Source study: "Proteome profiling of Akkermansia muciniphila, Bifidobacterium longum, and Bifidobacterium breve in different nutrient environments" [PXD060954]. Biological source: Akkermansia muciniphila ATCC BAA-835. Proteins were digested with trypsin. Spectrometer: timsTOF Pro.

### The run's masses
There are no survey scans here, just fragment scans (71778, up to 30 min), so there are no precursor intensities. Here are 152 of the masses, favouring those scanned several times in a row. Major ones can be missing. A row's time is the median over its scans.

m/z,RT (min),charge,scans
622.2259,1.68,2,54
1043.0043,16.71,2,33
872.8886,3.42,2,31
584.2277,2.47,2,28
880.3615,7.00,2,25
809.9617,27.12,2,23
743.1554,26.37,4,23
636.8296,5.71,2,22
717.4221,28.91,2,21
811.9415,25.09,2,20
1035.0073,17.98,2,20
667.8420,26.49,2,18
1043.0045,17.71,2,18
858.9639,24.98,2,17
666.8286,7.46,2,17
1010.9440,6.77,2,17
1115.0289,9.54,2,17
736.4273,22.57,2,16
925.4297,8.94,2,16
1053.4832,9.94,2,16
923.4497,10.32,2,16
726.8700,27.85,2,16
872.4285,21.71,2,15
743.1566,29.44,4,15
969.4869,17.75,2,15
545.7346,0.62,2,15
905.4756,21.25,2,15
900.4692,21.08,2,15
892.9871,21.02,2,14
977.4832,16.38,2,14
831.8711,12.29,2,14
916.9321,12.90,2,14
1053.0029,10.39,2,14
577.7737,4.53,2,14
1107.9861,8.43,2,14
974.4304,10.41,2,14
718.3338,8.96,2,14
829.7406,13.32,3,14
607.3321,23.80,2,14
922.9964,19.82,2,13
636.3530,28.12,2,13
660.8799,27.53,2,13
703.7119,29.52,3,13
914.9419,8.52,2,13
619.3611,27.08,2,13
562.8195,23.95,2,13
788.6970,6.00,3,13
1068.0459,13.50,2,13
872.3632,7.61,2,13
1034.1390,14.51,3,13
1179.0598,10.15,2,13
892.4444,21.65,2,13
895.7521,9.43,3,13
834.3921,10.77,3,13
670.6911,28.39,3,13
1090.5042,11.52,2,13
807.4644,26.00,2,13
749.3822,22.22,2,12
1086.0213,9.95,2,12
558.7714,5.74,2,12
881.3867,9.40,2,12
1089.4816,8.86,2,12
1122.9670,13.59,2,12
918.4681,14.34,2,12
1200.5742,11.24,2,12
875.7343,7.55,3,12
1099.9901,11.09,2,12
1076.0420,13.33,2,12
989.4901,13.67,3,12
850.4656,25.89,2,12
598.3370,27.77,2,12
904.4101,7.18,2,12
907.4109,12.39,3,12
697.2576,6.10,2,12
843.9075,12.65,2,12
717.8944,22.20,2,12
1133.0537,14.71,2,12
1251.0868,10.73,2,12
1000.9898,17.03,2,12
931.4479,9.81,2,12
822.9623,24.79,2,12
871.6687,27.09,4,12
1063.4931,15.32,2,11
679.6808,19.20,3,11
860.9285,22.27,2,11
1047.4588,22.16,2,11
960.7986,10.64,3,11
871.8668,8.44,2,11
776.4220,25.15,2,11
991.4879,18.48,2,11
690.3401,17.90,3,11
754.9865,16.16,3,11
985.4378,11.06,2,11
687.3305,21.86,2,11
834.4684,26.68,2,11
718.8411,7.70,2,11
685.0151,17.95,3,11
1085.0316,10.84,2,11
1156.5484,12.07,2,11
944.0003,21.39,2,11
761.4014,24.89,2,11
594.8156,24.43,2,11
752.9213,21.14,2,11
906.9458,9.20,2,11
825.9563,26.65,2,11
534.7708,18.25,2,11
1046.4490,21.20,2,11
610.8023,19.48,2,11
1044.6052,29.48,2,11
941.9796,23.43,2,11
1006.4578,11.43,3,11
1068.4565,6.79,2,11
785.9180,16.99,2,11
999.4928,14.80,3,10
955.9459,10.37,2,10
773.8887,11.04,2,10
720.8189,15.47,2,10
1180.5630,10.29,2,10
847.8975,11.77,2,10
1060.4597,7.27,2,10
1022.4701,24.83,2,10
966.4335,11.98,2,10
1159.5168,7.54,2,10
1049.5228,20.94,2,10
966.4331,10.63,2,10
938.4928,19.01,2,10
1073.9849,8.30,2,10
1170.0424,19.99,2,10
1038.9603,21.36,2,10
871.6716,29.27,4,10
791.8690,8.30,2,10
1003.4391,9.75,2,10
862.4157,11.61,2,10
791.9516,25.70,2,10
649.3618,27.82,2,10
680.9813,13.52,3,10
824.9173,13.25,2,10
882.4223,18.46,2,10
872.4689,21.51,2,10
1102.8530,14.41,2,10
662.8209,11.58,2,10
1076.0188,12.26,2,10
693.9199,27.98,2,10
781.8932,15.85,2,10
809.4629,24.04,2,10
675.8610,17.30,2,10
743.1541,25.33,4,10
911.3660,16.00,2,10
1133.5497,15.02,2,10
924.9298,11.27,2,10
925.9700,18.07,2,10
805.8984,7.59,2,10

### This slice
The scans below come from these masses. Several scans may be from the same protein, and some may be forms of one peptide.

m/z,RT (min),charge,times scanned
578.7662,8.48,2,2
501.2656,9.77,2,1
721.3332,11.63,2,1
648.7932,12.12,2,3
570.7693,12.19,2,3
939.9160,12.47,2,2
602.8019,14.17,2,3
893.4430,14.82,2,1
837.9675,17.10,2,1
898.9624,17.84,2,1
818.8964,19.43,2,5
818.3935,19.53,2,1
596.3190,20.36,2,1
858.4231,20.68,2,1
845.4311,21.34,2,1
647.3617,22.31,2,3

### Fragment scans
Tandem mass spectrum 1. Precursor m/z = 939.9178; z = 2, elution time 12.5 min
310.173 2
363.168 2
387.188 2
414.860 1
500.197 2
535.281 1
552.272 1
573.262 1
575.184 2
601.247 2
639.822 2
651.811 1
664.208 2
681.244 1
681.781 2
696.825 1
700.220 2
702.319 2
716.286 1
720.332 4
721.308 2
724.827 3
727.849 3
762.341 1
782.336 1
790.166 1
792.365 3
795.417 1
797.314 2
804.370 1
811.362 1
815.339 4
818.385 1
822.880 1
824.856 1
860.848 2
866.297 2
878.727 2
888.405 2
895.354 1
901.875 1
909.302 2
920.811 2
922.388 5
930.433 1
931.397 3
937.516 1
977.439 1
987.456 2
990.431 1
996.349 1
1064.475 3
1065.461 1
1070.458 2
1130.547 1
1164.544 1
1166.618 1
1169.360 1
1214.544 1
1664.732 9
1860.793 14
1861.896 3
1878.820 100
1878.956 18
Possible identities:
1. VDTN(deam)GNNVSWASADHYK 0.80
2. VDTNGNN(deam)VSWASADHYK 0.05
3. something else 0.15
Peaks accounted for, taking the likeliest candidate: 310.173 is y(2) | 720.332 is y(6) | 977.439 is y(8) | 1064.475 is y(9) | 724.827 is y(13)²⁺ | 782.336 is y(14)²⁺ | 1664.732 is y(15) | 716.286 is b(7) | 815.339 is b(8) | 702.319 is y(6)-H2O | 573.262 is y(10)-H2O²⁺ | 1070.458 is b(10)-H2O | 931.397 is p-NH3²⁺ | 1878.820 is p

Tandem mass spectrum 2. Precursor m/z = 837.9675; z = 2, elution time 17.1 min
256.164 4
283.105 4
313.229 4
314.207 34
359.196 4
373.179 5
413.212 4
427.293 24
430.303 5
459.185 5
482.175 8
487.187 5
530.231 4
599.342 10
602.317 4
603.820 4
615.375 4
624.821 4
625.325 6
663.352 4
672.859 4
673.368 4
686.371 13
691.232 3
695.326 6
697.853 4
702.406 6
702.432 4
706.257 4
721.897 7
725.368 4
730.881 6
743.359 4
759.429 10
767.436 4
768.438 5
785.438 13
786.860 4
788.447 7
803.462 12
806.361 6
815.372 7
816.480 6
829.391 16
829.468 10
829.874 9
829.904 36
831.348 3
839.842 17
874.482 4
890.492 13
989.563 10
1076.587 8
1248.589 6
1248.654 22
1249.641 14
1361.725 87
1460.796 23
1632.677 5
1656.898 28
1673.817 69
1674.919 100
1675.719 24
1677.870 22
Possible identities:
1. TLVLN(deam)GSVSTSNAVIAK 0.98
Peaks accounted for: 430.303 is y(4) | 615.375 is y(6) | 702.406 is y(7) | 803.462 is y(8) | 890.492 is y(9) | 989.563 is y(10) | 1076.587 is y(11) | 1248.654 is y(13) | 624.821 is y(13)²⁺ | 1361.725 is y(14) | 1460.796 is y(15) | 314.207 is b(3) | 427.293 is b(4) | 599.342 is b(6) | 686.371 is b(7) | 785.438 is b(8) | 672.859 is y(14)-NH3²⁺ | 721.897 is y(15)-H2O²⁺ | 767.436 is b(8)-H2O | 1674.919 is p | 625.325 is y(13)²⁺+i

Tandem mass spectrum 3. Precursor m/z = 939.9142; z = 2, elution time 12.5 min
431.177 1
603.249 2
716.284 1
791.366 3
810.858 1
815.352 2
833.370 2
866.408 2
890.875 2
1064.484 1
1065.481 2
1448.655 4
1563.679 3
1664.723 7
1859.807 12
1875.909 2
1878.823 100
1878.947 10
Possible identities:
1. VDTN(deam)GNNVSWASADHYK 0.90
Peaks accounted for: 791.366 is y(7) | 1064.484 is y(9) | 1448.655 is y(13) | 1563.679 is y(14) | 1664.723 is y(15) | 431.177 is b(4) | 716.284 is b(7) | 815.352 is b(8) | 1878.823 is p

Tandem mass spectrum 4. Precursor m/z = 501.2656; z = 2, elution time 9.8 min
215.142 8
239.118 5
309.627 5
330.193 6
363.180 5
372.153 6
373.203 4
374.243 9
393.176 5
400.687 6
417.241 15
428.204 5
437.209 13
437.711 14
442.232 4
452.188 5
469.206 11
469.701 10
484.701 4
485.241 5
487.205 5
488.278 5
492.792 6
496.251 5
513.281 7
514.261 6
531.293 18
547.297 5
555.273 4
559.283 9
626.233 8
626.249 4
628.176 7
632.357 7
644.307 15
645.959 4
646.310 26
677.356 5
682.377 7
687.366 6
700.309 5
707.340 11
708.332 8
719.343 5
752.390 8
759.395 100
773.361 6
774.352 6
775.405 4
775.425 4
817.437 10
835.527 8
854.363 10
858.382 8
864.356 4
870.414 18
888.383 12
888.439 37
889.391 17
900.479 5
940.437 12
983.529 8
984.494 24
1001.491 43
Possible identities:
1. IELDNQAAK 0.99
Peaks accounted for: 417.241 is y(4) | 531.293 is y(5) | 646.310 is y(6) | 759.395 is y(7) | 888.439 is y(8) | 514.261 is y(5)-NH3 | 870.414 is y(8)-H2O

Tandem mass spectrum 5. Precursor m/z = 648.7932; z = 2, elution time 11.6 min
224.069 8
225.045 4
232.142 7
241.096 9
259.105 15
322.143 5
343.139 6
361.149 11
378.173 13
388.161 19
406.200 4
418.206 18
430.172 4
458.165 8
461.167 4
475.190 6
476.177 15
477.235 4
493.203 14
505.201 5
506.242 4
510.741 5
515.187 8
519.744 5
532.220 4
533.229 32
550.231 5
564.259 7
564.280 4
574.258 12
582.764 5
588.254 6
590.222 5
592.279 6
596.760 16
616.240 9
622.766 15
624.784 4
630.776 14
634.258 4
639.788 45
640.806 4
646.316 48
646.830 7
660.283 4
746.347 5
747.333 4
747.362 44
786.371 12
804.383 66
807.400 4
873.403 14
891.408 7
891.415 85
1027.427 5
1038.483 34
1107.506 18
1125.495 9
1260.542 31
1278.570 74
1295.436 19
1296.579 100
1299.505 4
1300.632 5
Possible identities:
1. NGSFSGTLDGEGR 0.99
Peaks accounted for: 232.142 is y(2) | 418.206 is y(4) | 533.229 is y(5) | 646.316 is y(6) | 747.362 is y(7) | 804.383 is y(8) | 891.415 is y(9) | 1038.483 is y(10) | 519.744 is y(10)²⁺ | 1125.495 is y(11) | 259.105 is b(3) | 493.203 is b(5) | 550.231 is b(6) | 786.371 is y(8)-H2O | 873.403 is y(9)-H2O | 510.741 is y(10)-H2O²⁺ | 1107.506 is y(11)-H2O | 582.764 is y(12)-H2O²⁺ | 241.096 is b(3)-H2O | 388.161 is b(4)-H2O | 475.190 is b(5)-H2O | 476.177 is b(5)-NH3 | 532.220 is b(6)-H2O | 634.258 is b(7)-NH3 | 746.347 is b(8)-H2O | 747.333 is b(8)-NH3 | 639.788 is p-H2O²⁺ | 1296.579 is p

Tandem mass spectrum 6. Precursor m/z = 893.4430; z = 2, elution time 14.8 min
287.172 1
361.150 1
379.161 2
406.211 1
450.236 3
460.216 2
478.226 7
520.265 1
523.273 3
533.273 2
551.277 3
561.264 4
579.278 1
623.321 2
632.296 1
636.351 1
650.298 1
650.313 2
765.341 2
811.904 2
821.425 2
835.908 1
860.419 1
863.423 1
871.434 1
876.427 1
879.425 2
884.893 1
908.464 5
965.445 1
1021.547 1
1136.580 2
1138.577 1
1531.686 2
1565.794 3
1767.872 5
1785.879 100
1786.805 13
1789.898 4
Possible identities:
1. YGTGVTADISGQISTTSK 0.99
Peaks accounted for: 523.273 is y(5) | 636.351 is y(6) | 821.425 is y(8) | 908.464 is y(9) | 1021.547 is y(10) | 1136.580 is y(11) | 1565.794 is y(16) | 811.904 is y(17)²⁺ | 379.161 is b(4) | 478.226 is b(5) | 579.278 is b(6) | 650.313 is b(7) | 765.341 is b(8) | 965.445 is b(10) | 361.150 is b(4)-H2O | 460.216 is b(5)-H2O | 561.264 is b(6)-H2O | 632.296 is b(7)-H2O | 860.419 is b(9)-H2O | 450.236 is a(5) | 551.277 is a(6) | 1785.879 is p

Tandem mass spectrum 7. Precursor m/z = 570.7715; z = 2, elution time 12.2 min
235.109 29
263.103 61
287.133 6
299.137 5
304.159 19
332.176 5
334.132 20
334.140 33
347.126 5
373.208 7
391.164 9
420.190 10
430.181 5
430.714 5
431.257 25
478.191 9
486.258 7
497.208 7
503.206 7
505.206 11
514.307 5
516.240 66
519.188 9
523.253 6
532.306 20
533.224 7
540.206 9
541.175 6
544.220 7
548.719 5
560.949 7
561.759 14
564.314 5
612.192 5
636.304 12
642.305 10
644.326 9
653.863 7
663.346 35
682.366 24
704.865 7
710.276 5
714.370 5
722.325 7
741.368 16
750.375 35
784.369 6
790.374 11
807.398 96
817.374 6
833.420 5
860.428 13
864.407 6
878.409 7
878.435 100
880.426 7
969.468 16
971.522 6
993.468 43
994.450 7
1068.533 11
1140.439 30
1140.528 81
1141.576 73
Possible identities:
1. FDAGSMTGQVK 0.99
Peaks accounted for: 431.257 is y(4) | 532.306 is y(5) | 663.346 is y(6) | 332.176 is y(6)²⁺ | 750.375 is y(7) | 807.398 is y(8) | 878.435 is y(9) | 993.468 is y(10) | 263.103 is b(2) | 334.140 is b(3) | 391.164 is b(4) | 478.191 is b(5) | 710.276 is b(7) | 790.374 is y(8)-NH3 | 860.428 is y(9)-H2O | 430.714 is y(9)-H2O²⁺ | 235.109 is a(2) | 561.759 is p-H2O²⁺ | 1140.528 is p | 287.133 is internal TGQ

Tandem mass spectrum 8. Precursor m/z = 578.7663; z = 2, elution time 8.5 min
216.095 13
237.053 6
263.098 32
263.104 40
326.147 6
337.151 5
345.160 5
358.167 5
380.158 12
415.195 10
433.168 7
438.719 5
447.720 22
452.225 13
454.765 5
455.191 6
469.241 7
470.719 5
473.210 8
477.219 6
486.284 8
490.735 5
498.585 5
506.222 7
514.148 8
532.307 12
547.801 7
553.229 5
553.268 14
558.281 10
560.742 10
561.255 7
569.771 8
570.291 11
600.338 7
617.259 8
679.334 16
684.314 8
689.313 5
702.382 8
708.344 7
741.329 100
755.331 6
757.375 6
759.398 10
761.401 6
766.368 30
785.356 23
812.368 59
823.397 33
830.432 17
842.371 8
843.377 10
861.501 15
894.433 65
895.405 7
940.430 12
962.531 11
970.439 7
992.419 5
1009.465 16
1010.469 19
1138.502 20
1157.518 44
Relative to scan 7, the neutral mass is about 15.99 Da heavier. Recurring here: that scan's b(2) and y(5). Moved by the same mass: that scan's y(6) to 679.334, y(7) to 766.368, y(8) to 823.397, y(9) to 894.433, y(10) to 1009.465.
Possible identities:
1. FDAGSM(ox)TGQVK 0.99
Peaks accounted for: 532.307 is y(5) | 679.334 is y(6) | 766.368 is y(7) | 823.397 is y(8) | 894.433 is y(9) | 447.720 is y(9)²⁺ | 1009.465 is y(10) | 263.104 is b(2) | 759.398 is y(8)-CH4SO | 830.432 is y(9)-CH4SO | 438.719 is y(9)-H2O²⁺ | 992.419 is b(10)-H2O | 569.771 is p-H2O²⁺ | 1010.469 is y(10)+i

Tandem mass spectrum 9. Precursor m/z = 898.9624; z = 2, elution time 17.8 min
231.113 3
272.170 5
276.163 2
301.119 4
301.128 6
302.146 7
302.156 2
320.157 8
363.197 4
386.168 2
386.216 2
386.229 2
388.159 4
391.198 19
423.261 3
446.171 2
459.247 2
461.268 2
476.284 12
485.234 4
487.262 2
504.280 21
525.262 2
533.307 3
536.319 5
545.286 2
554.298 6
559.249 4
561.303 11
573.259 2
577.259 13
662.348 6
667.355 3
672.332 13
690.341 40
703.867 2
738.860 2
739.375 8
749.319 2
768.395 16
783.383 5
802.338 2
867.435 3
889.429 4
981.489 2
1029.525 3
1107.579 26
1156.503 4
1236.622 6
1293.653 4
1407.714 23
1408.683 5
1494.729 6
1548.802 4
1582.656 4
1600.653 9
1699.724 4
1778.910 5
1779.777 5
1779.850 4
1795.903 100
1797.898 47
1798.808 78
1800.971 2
Possible identities:
1. FTAAIGEPIEPDAVNPR 0.99
Peaks accounted for: 272.170 is y(2) | 386.216 is y(3) | 768.395 is y(7) | 1107.579 is y(10) | 554.298 is y(10)²⁺ | 1236.622 is y(11) | 1293.653 is y(12) | 703.867 is y(13)²⁺ | 739.375 is y(14)²⁺ | 1548.802 is y(15) | 320.157 is b(3) | 391.198 is b(4) | 504.280 is b(5) | 561.303 is b(6) | 690.341 is b(7) | 1029.525 is b(10) | 545.286 is y(10)-H2O²⁺ | 231.113 is b(2)-H2O | 302.146 is b(3)-H2O | 672.332 is b(7)-H2O | 476.284 is a(5) | 533.307 is a(6) | 662.348 is a(7)
Probably mixed in: NWSPETVEGGSVEYLK (2+, m/z 897.93): 301.128 is b(2) | 388.159 is b(3) | 423.261 is y(3) | 981.489 is y(9) | 1494.729 is y(14)

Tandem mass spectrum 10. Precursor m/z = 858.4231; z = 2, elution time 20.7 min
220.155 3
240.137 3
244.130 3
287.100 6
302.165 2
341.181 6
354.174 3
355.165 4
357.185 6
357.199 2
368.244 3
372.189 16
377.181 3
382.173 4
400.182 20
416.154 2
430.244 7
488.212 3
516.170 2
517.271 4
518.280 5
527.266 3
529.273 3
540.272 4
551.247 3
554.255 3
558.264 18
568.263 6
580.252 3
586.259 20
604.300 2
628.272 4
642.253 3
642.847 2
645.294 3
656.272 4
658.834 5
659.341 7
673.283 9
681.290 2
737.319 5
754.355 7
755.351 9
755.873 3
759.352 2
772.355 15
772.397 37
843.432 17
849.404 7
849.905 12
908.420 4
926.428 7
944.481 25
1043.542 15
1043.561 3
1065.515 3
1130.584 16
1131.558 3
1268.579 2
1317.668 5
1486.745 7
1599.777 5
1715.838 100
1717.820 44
Possible identities:
1. GGDGIWSVTAPASSPWK 0.99
Peaks accounted for: 430.244 is y(3) | 517.271 is y(4) | 604.300 is y(5) | 772.397 is y(7) | 843.432 is y(8) | 944.481 is y(9) | 1043.561 is y(10) | 1130.584 is y(11) | 658.834 is y(12)²⁺ | 1486.745 is y(14) | 287.100 is b(4) | 400.182 is b(5) | 586.259 is b(6) | 673.283 is b(7) | 772.355 is b(8) | 382.173 is b(5)-H2O | 754.355 is b(8)-H2O | 926.428 is b(10)-H2O | 1268.579 is b(14)-H2O | 372.189 is a(5) | 558.264 is a(6) | 645.294 is a(7) | 849.404 is p-H2O²⁺ | 849.905 is p-NH3²⁺ | 1715.838 is p | 341.181 is internal TAPA | 659.341 is y(12)²⁺+i

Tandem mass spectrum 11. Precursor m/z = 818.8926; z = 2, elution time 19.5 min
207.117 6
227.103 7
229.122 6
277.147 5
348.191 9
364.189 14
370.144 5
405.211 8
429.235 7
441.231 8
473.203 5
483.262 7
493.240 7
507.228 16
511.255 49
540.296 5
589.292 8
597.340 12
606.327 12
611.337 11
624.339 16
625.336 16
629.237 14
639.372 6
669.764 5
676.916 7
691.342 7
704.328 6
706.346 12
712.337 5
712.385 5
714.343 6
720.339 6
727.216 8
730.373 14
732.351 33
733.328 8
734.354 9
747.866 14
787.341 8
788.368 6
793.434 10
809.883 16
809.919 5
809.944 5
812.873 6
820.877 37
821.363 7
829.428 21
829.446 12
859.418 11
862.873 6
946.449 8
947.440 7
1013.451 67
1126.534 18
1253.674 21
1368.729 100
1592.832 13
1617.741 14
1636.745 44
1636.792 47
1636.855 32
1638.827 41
Possible identities: no reliable match

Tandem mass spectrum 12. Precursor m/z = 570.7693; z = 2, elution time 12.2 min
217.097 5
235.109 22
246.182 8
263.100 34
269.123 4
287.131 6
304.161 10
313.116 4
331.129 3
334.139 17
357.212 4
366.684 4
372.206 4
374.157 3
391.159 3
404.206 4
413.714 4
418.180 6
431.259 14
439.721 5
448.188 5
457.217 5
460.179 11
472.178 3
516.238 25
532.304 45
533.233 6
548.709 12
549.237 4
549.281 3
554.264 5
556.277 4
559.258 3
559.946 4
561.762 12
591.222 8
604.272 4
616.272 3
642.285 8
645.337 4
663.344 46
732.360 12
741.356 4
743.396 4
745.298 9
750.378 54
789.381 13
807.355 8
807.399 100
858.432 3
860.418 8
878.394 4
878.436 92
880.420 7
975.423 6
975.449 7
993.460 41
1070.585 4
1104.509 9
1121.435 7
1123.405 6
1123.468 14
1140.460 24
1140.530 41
Same precursor as scan 7 and at about the same time. The peaks in common include scan 7's b(4), y(4), y(5), y(6), y(7), y(8), y(9) and y(10).
Possible identities:
1. FDAGSMTGQVK 0.99
Peaks accounted for: 246.182 is y(2) | 431.259 is y(4) | 532.304 is y(5) | 663.344 is y(6) | 750.378 is y(7) | 807.399 is y(8) | 404.206 is y(8)²⁺ | 878.436 is y(9) | 439.721 is y(9)²⁺ | 993.460 is y(10) | 263.100 is b(2) | 334.139 is b(3) | 391.159 is b(4) | 357.212 is y(3)-NH3 | 645.337 is y(6)-H2O | 732.360 is y(7)-H2O | 366.684 is y(7)-H2O²⁺ | 789.381 is y(8)-H2O | 860.418 is y(9)-H2O | 975.449 is y(10)-H2O | 460.179 is b(5)-H2O | 591.222 is b(6)-H2O | 235.109 is a(2) | 561.762 is p-H2O²⁺ | 1140.530 is p | 269.123 is internal TGQ-H2O | 287.131 is internal TGQ

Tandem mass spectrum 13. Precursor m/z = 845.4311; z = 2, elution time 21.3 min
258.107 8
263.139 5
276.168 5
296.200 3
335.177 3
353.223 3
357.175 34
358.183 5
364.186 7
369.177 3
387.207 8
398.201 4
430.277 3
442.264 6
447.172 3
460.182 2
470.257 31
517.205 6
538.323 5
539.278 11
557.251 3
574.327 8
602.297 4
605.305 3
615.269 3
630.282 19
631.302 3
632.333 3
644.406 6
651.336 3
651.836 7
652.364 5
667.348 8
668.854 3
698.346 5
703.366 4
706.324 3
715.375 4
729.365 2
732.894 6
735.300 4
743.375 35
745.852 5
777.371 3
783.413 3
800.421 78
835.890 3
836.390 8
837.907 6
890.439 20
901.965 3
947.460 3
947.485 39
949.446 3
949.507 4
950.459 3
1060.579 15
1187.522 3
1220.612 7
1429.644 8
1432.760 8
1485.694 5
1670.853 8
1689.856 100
Possible identities:
1. AGEVIC(cam)IFPEGQLTR 0.99
Peaks accounted for: 276.168 is y(2) | 574.327 is y(5) | 703.366 is y(6) | 800.421 is y(7) | 947.485 is y(8) | 1060.579 is y(9) | 1220.612 is y(10) | 667.348 is y(11)²⁺ | 1432.760 is y(12) | 258.107 is b(3) | 357.175 is b(4) | 470.257 is b(5) | 630.282 is b(6) | 743.375 is b(7) | 890.439 is b(8) | 783.413 is y(7)-NH3 | 602.297 is y(10)-NH3²⁺ | 442.264 is a(5) | 715.375 is a(7) | 1689.856 is p | 387.207 is internal IC(cam)I

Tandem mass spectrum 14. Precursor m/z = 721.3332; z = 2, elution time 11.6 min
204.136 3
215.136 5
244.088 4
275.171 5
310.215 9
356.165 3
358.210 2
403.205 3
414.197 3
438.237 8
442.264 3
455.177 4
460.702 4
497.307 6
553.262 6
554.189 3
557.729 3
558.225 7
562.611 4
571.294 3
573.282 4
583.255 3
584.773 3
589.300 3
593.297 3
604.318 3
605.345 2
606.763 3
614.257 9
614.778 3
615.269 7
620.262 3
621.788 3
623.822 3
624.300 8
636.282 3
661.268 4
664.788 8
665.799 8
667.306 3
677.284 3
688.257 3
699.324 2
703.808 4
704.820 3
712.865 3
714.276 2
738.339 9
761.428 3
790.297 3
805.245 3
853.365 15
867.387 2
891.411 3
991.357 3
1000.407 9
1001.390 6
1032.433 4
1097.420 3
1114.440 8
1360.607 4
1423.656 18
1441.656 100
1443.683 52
Possible identities:
1. LTINM(ox)DNADYAGK 0.99
Peaks accounted for: 204.136 is y(2) | 275.171 is y(3) | 438.237 is y(4) | 553.262 is y(5) | 624.300 is y(6) | 738.339 is y(7) | 853.365 is y(8) | 1000.407 is y(9) | 1114.440 is y(10) | 557.729 is y(10)²⁺ | 664.788 is y(12)²⁺ | 215.136 is b(2) | 442.264 is b(4) | 589.300 is b(5) | 1097.420 is y(10)-NH3 | 310.215 is b(3)-H2O | 571.294 is b(5)-H2O | 1441.656 is p

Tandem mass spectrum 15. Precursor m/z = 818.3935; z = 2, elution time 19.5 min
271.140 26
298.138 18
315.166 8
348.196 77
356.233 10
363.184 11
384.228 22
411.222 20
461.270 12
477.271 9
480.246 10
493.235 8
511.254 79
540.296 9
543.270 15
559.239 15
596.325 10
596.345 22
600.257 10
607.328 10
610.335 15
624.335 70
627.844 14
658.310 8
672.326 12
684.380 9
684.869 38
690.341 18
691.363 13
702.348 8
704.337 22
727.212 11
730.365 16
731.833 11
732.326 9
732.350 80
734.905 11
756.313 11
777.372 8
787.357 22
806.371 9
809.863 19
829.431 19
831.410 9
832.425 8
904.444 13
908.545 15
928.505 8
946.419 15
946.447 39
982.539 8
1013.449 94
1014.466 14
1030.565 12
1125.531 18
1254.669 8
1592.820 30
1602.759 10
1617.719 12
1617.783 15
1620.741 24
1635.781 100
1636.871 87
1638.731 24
Possible identities:
1. DLSLNFDVPASNTDK 0.90
Peaks accounted for: 363.184 is y(3) | 732.350 is y(7) | 831.410 is y(8) | 946.447 is y(9) | 704.337 is y(13)²⁺ | 543.270 is b(5) | 690.341 is b(6) | 904.444 is b(8) | 298.138 is b(3)-H2O | 411.222 is b(4)-H2O | 672.326 is b(6)-H2O | 787.357 is b(7)-H2O | 809.863 is p-NH3²⁺ | 1635.781 is p

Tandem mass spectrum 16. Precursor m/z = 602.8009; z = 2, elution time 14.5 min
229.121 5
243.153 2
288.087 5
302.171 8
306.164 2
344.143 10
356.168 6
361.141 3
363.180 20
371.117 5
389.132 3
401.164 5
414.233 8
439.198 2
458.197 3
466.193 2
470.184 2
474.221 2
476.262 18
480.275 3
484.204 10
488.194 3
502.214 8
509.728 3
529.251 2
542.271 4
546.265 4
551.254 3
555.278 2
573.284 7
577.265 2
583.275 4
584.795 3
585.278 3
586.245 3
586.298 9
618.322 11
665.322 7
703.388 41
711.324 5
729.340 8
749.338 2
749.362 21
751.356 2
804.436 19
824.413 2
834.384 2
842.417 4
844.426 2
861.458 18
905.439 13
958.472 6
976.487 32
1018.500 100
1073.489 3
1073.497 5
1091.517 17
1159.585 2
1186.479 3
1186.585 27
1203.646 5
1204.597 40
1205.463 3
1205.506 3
Possible identities:
1. LDDGTVQLGMR 0.99
Peaks accounted for: 306.164 is y(2) | 363.180 is y(3) | 476.262 is y(4) | 703.388 is y(6) | 804.436 is y(7) | 861.458 is y(8) | 976.487 is y(9) | 1091.517 is y(10) | 546.265 is y(10)²⁺ | 229.121 is b(2) | 344.143 is b(3) | 401.164 is b(4) | 502.214 is b(5) | 729.340 is b(7) | 842.417 is b(8) | 844.426 is y(8)-NH3 | 958.472 is y(9)-H2O | 1073.497 is y(10)-H2O | 484.204 is b(5)-H2O | 583.275 is b(6)-H2O | 711.324 is b(7)-H2O | 824.413 is b(8)-H2O | 474.221 is a(5) | 1204.597 is p | 389.132 is internal DDGT

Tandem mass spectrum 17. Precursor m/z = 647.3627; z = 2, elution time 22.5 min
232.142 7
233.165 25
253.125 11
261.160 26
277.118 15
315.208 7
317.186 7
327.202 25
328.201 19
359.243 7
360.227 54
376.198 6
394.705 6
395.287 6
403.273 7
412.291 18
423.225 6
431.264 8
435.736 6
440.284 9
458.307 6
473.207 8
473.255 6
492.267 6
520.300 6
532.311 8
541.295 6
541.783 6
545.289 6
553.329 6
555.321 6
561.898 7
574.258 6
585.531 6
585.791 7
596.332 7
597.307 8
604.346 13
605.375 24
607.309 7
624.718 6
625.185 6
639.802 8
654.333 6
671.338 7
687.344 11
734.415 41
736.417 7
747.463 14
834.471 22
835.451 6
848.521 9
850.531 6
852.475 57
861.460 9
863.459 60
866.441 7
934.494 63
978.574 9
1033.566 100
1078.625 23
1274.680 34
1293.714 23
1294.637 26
Possible identities:
1. FIVAEEFVAIR 0.99
Peaks accounted for: 359.243 is y(3) | 458.307 is y(4) | 605.375 is y(5) | 734.415 is y(6) | 863.459 is y(7) | 934.494 is y(8) | 1033.566 is y(9) | 261.160 is b(2) | 360.227 is b(3) | 431.264 is b(4) | 423.225 is y(7)-H2O²⁺ | 671.338 is b(6)-H2O | 233.165 is a(2) | 1293.714 is p | 277.118 is internal EF

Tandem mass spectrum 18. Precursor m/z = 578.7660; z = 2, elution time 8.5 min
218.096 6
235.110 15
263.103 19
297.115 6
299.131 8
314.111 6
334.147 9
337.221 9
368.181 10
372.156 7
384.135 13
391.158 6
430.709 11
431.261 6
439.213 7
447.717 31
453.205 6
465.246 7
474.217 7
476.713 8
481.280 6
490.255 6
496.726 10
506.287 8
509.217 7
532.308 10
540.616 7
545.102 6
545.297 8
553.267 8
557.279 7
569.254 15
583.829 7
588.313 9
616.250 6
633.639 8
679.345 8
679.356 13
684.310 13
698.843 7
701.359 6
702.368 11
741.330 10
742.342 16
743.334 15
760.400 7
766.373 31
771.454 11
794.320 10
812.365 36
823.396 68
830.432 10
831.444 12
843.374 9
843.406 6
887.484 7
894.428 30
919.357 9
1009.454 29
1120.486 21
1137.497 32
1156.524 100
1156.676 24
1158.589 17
The same precursor as scan 8 and at about the same time. Shared peaks include that scan's b(2), y(5), y(6), y(7), y(8), y(9), y(9)²⁺ and y(10).
Possible identities:
1. FDAGSM(ox)TGQVK 0.99
Peaks accounted for: 431.261 is y(4) | 532.308 is y(5) | 679.345 is y(6) | 766.373 is y(7) | 823.396 is y(8) | 894.428 is y(9) | 447.717 is y(9)²⁺ | 1009.454 is y(10) | 263.103 is b(2) | 391.158 is b(4) | 830.432 is y(9)-CH4SO | 439.213 is y(9)-NH3²⁺ | 496.726 is y(10)-NH3²⁺ | 235.110 is a(2) | 1156.524 is p

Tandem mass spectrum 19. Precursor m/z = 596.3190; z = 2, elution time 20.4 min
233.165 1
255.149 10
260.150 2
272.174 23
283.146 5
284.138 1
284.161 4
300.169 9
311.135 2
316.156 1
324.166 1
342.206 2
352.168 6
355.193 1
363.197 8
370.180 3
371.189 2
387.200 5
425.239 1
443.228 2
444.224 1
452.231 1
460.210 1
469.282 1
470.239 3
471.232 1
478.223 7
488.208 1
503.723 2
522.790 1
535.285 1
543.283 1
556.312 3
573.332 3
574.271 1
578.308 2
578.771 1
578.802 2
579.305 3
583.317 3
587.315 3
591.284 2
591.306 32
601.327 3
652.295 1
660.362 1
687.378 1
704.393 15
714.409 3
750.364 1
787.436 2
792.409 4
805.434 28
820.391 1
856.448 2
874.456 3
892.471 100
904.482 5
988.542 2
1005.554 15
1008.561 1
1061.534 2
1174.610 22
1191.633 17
Possible identities:
1. WLSTLLDSTR 0.99
Peaks accounted for: 363.197 is y(3) | 478.223 is y(4) | 591.306 is y(5) | 704.393 is y(6) | 805.434 is y(7) | 892.471 is y(8) | 1005.554 is y(9) | 300.169 is b(2) | 387.200 is b(3) | 601.327 is b(5) | 714.409 is b(6) | 460.210 is y(4)-H2O | 574.271 is y(5)-NH3 | 787.436 is y(7)-H2O | 874.456 is y(8)-H2O | 470.239 is b(4)-H2O | 583.317 is b(5)-H2O | 272.174 is a(2) | 573.332 is a(5) | 587.315 is p-H2O²⁺ | 1191.633 is p

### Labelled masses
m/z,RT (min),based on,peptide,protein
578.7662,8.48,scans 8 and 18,FDAGSM(ox)TGQVK,Outer membrane autotransporter barrel domain protein (B2UMI5)
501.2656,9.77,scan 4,IELDNQAAK,Outer membrane autotransporter barrel domain protein (B2UMI5)
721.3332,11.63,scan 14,LTINM(ox)DNADYAGK,Outer membrane autotransporter barrel domain protein (B2UMI5)
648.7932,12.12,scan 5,NGSFSGTLDGEGR,Outer membrane autotransporter barrel domain protein (B2UMI5)
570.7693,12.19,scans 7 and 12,FDAGSMTGQVK,Outer membrane autotransporter barrel domain protein (B2UMI5)
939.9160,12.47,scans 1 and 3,VDTN(deam)GNNVSWASADHYK,Outer membrane autotransporter barrel domain protein (B2UMI5)
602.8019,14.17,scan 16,LDDGTVQLGMR,Phospholipid/glycerol acyltransferase (B2UMX2)
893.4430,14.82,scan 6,YGTGVTADISGQISTTSK,Outer membrane autotransporter barrel domain protein (B2UMI5)
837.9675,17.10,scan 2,TLVLN(deam)GSVSTSNAVIAK,Outer membrane autotransporter barrel domain protein (B2UMI5)
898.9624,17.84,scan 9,FTAAIGEPIEPDAVNPR,Phospholipid/glycerol acyltransferase (B2UMX2)
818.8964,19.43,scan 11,not assigned,-
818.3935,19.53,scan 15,DLSLNFDVPASNTDK,Outer membrane autotransporter barrel domain protein (B2UMI5)
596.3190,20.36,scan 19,WLSTLLDSTR,Phospholipid/glycerol acyltransferase (B2UMX2)
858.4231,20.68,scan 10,GGDGIWSVTAPASSPWK,Outer membrane autotransporter barrel domain protein (B2UMI5)
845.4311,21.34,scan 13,AGEVIC(cam)IFPEGQLTR,Phospholipid/glycerol acyltransferase (B2UMX2)
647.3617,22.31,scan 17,FIVAEEFVAIR,Phospholipid/glycerol acyltransferase (B2UMX2)

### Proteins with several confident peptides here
- Scans 1, 2, 3, 4, 5, 6, 7, 8, 10, 12, 14, 15 and 18: 9 peptides of Outer membrane autotransporter barrel domain protein (Amuc_1723, B2UMI5). These scans cover residues 68-78, 391-407, 476-488, 518-535, 540-556, 637-645, 1149-1163, 1222-1238 and 1376-1388 of its 1953 residues.
- Scans 9, 13, 16, 17 and 19: 5 peptides of Phospholipid/glycerol acyltransferase (Amuc_0339, B2UMX2). These scans cover residues 490-500, 532-546, 600-616, 685-694 and 824-834 of its 888 residues.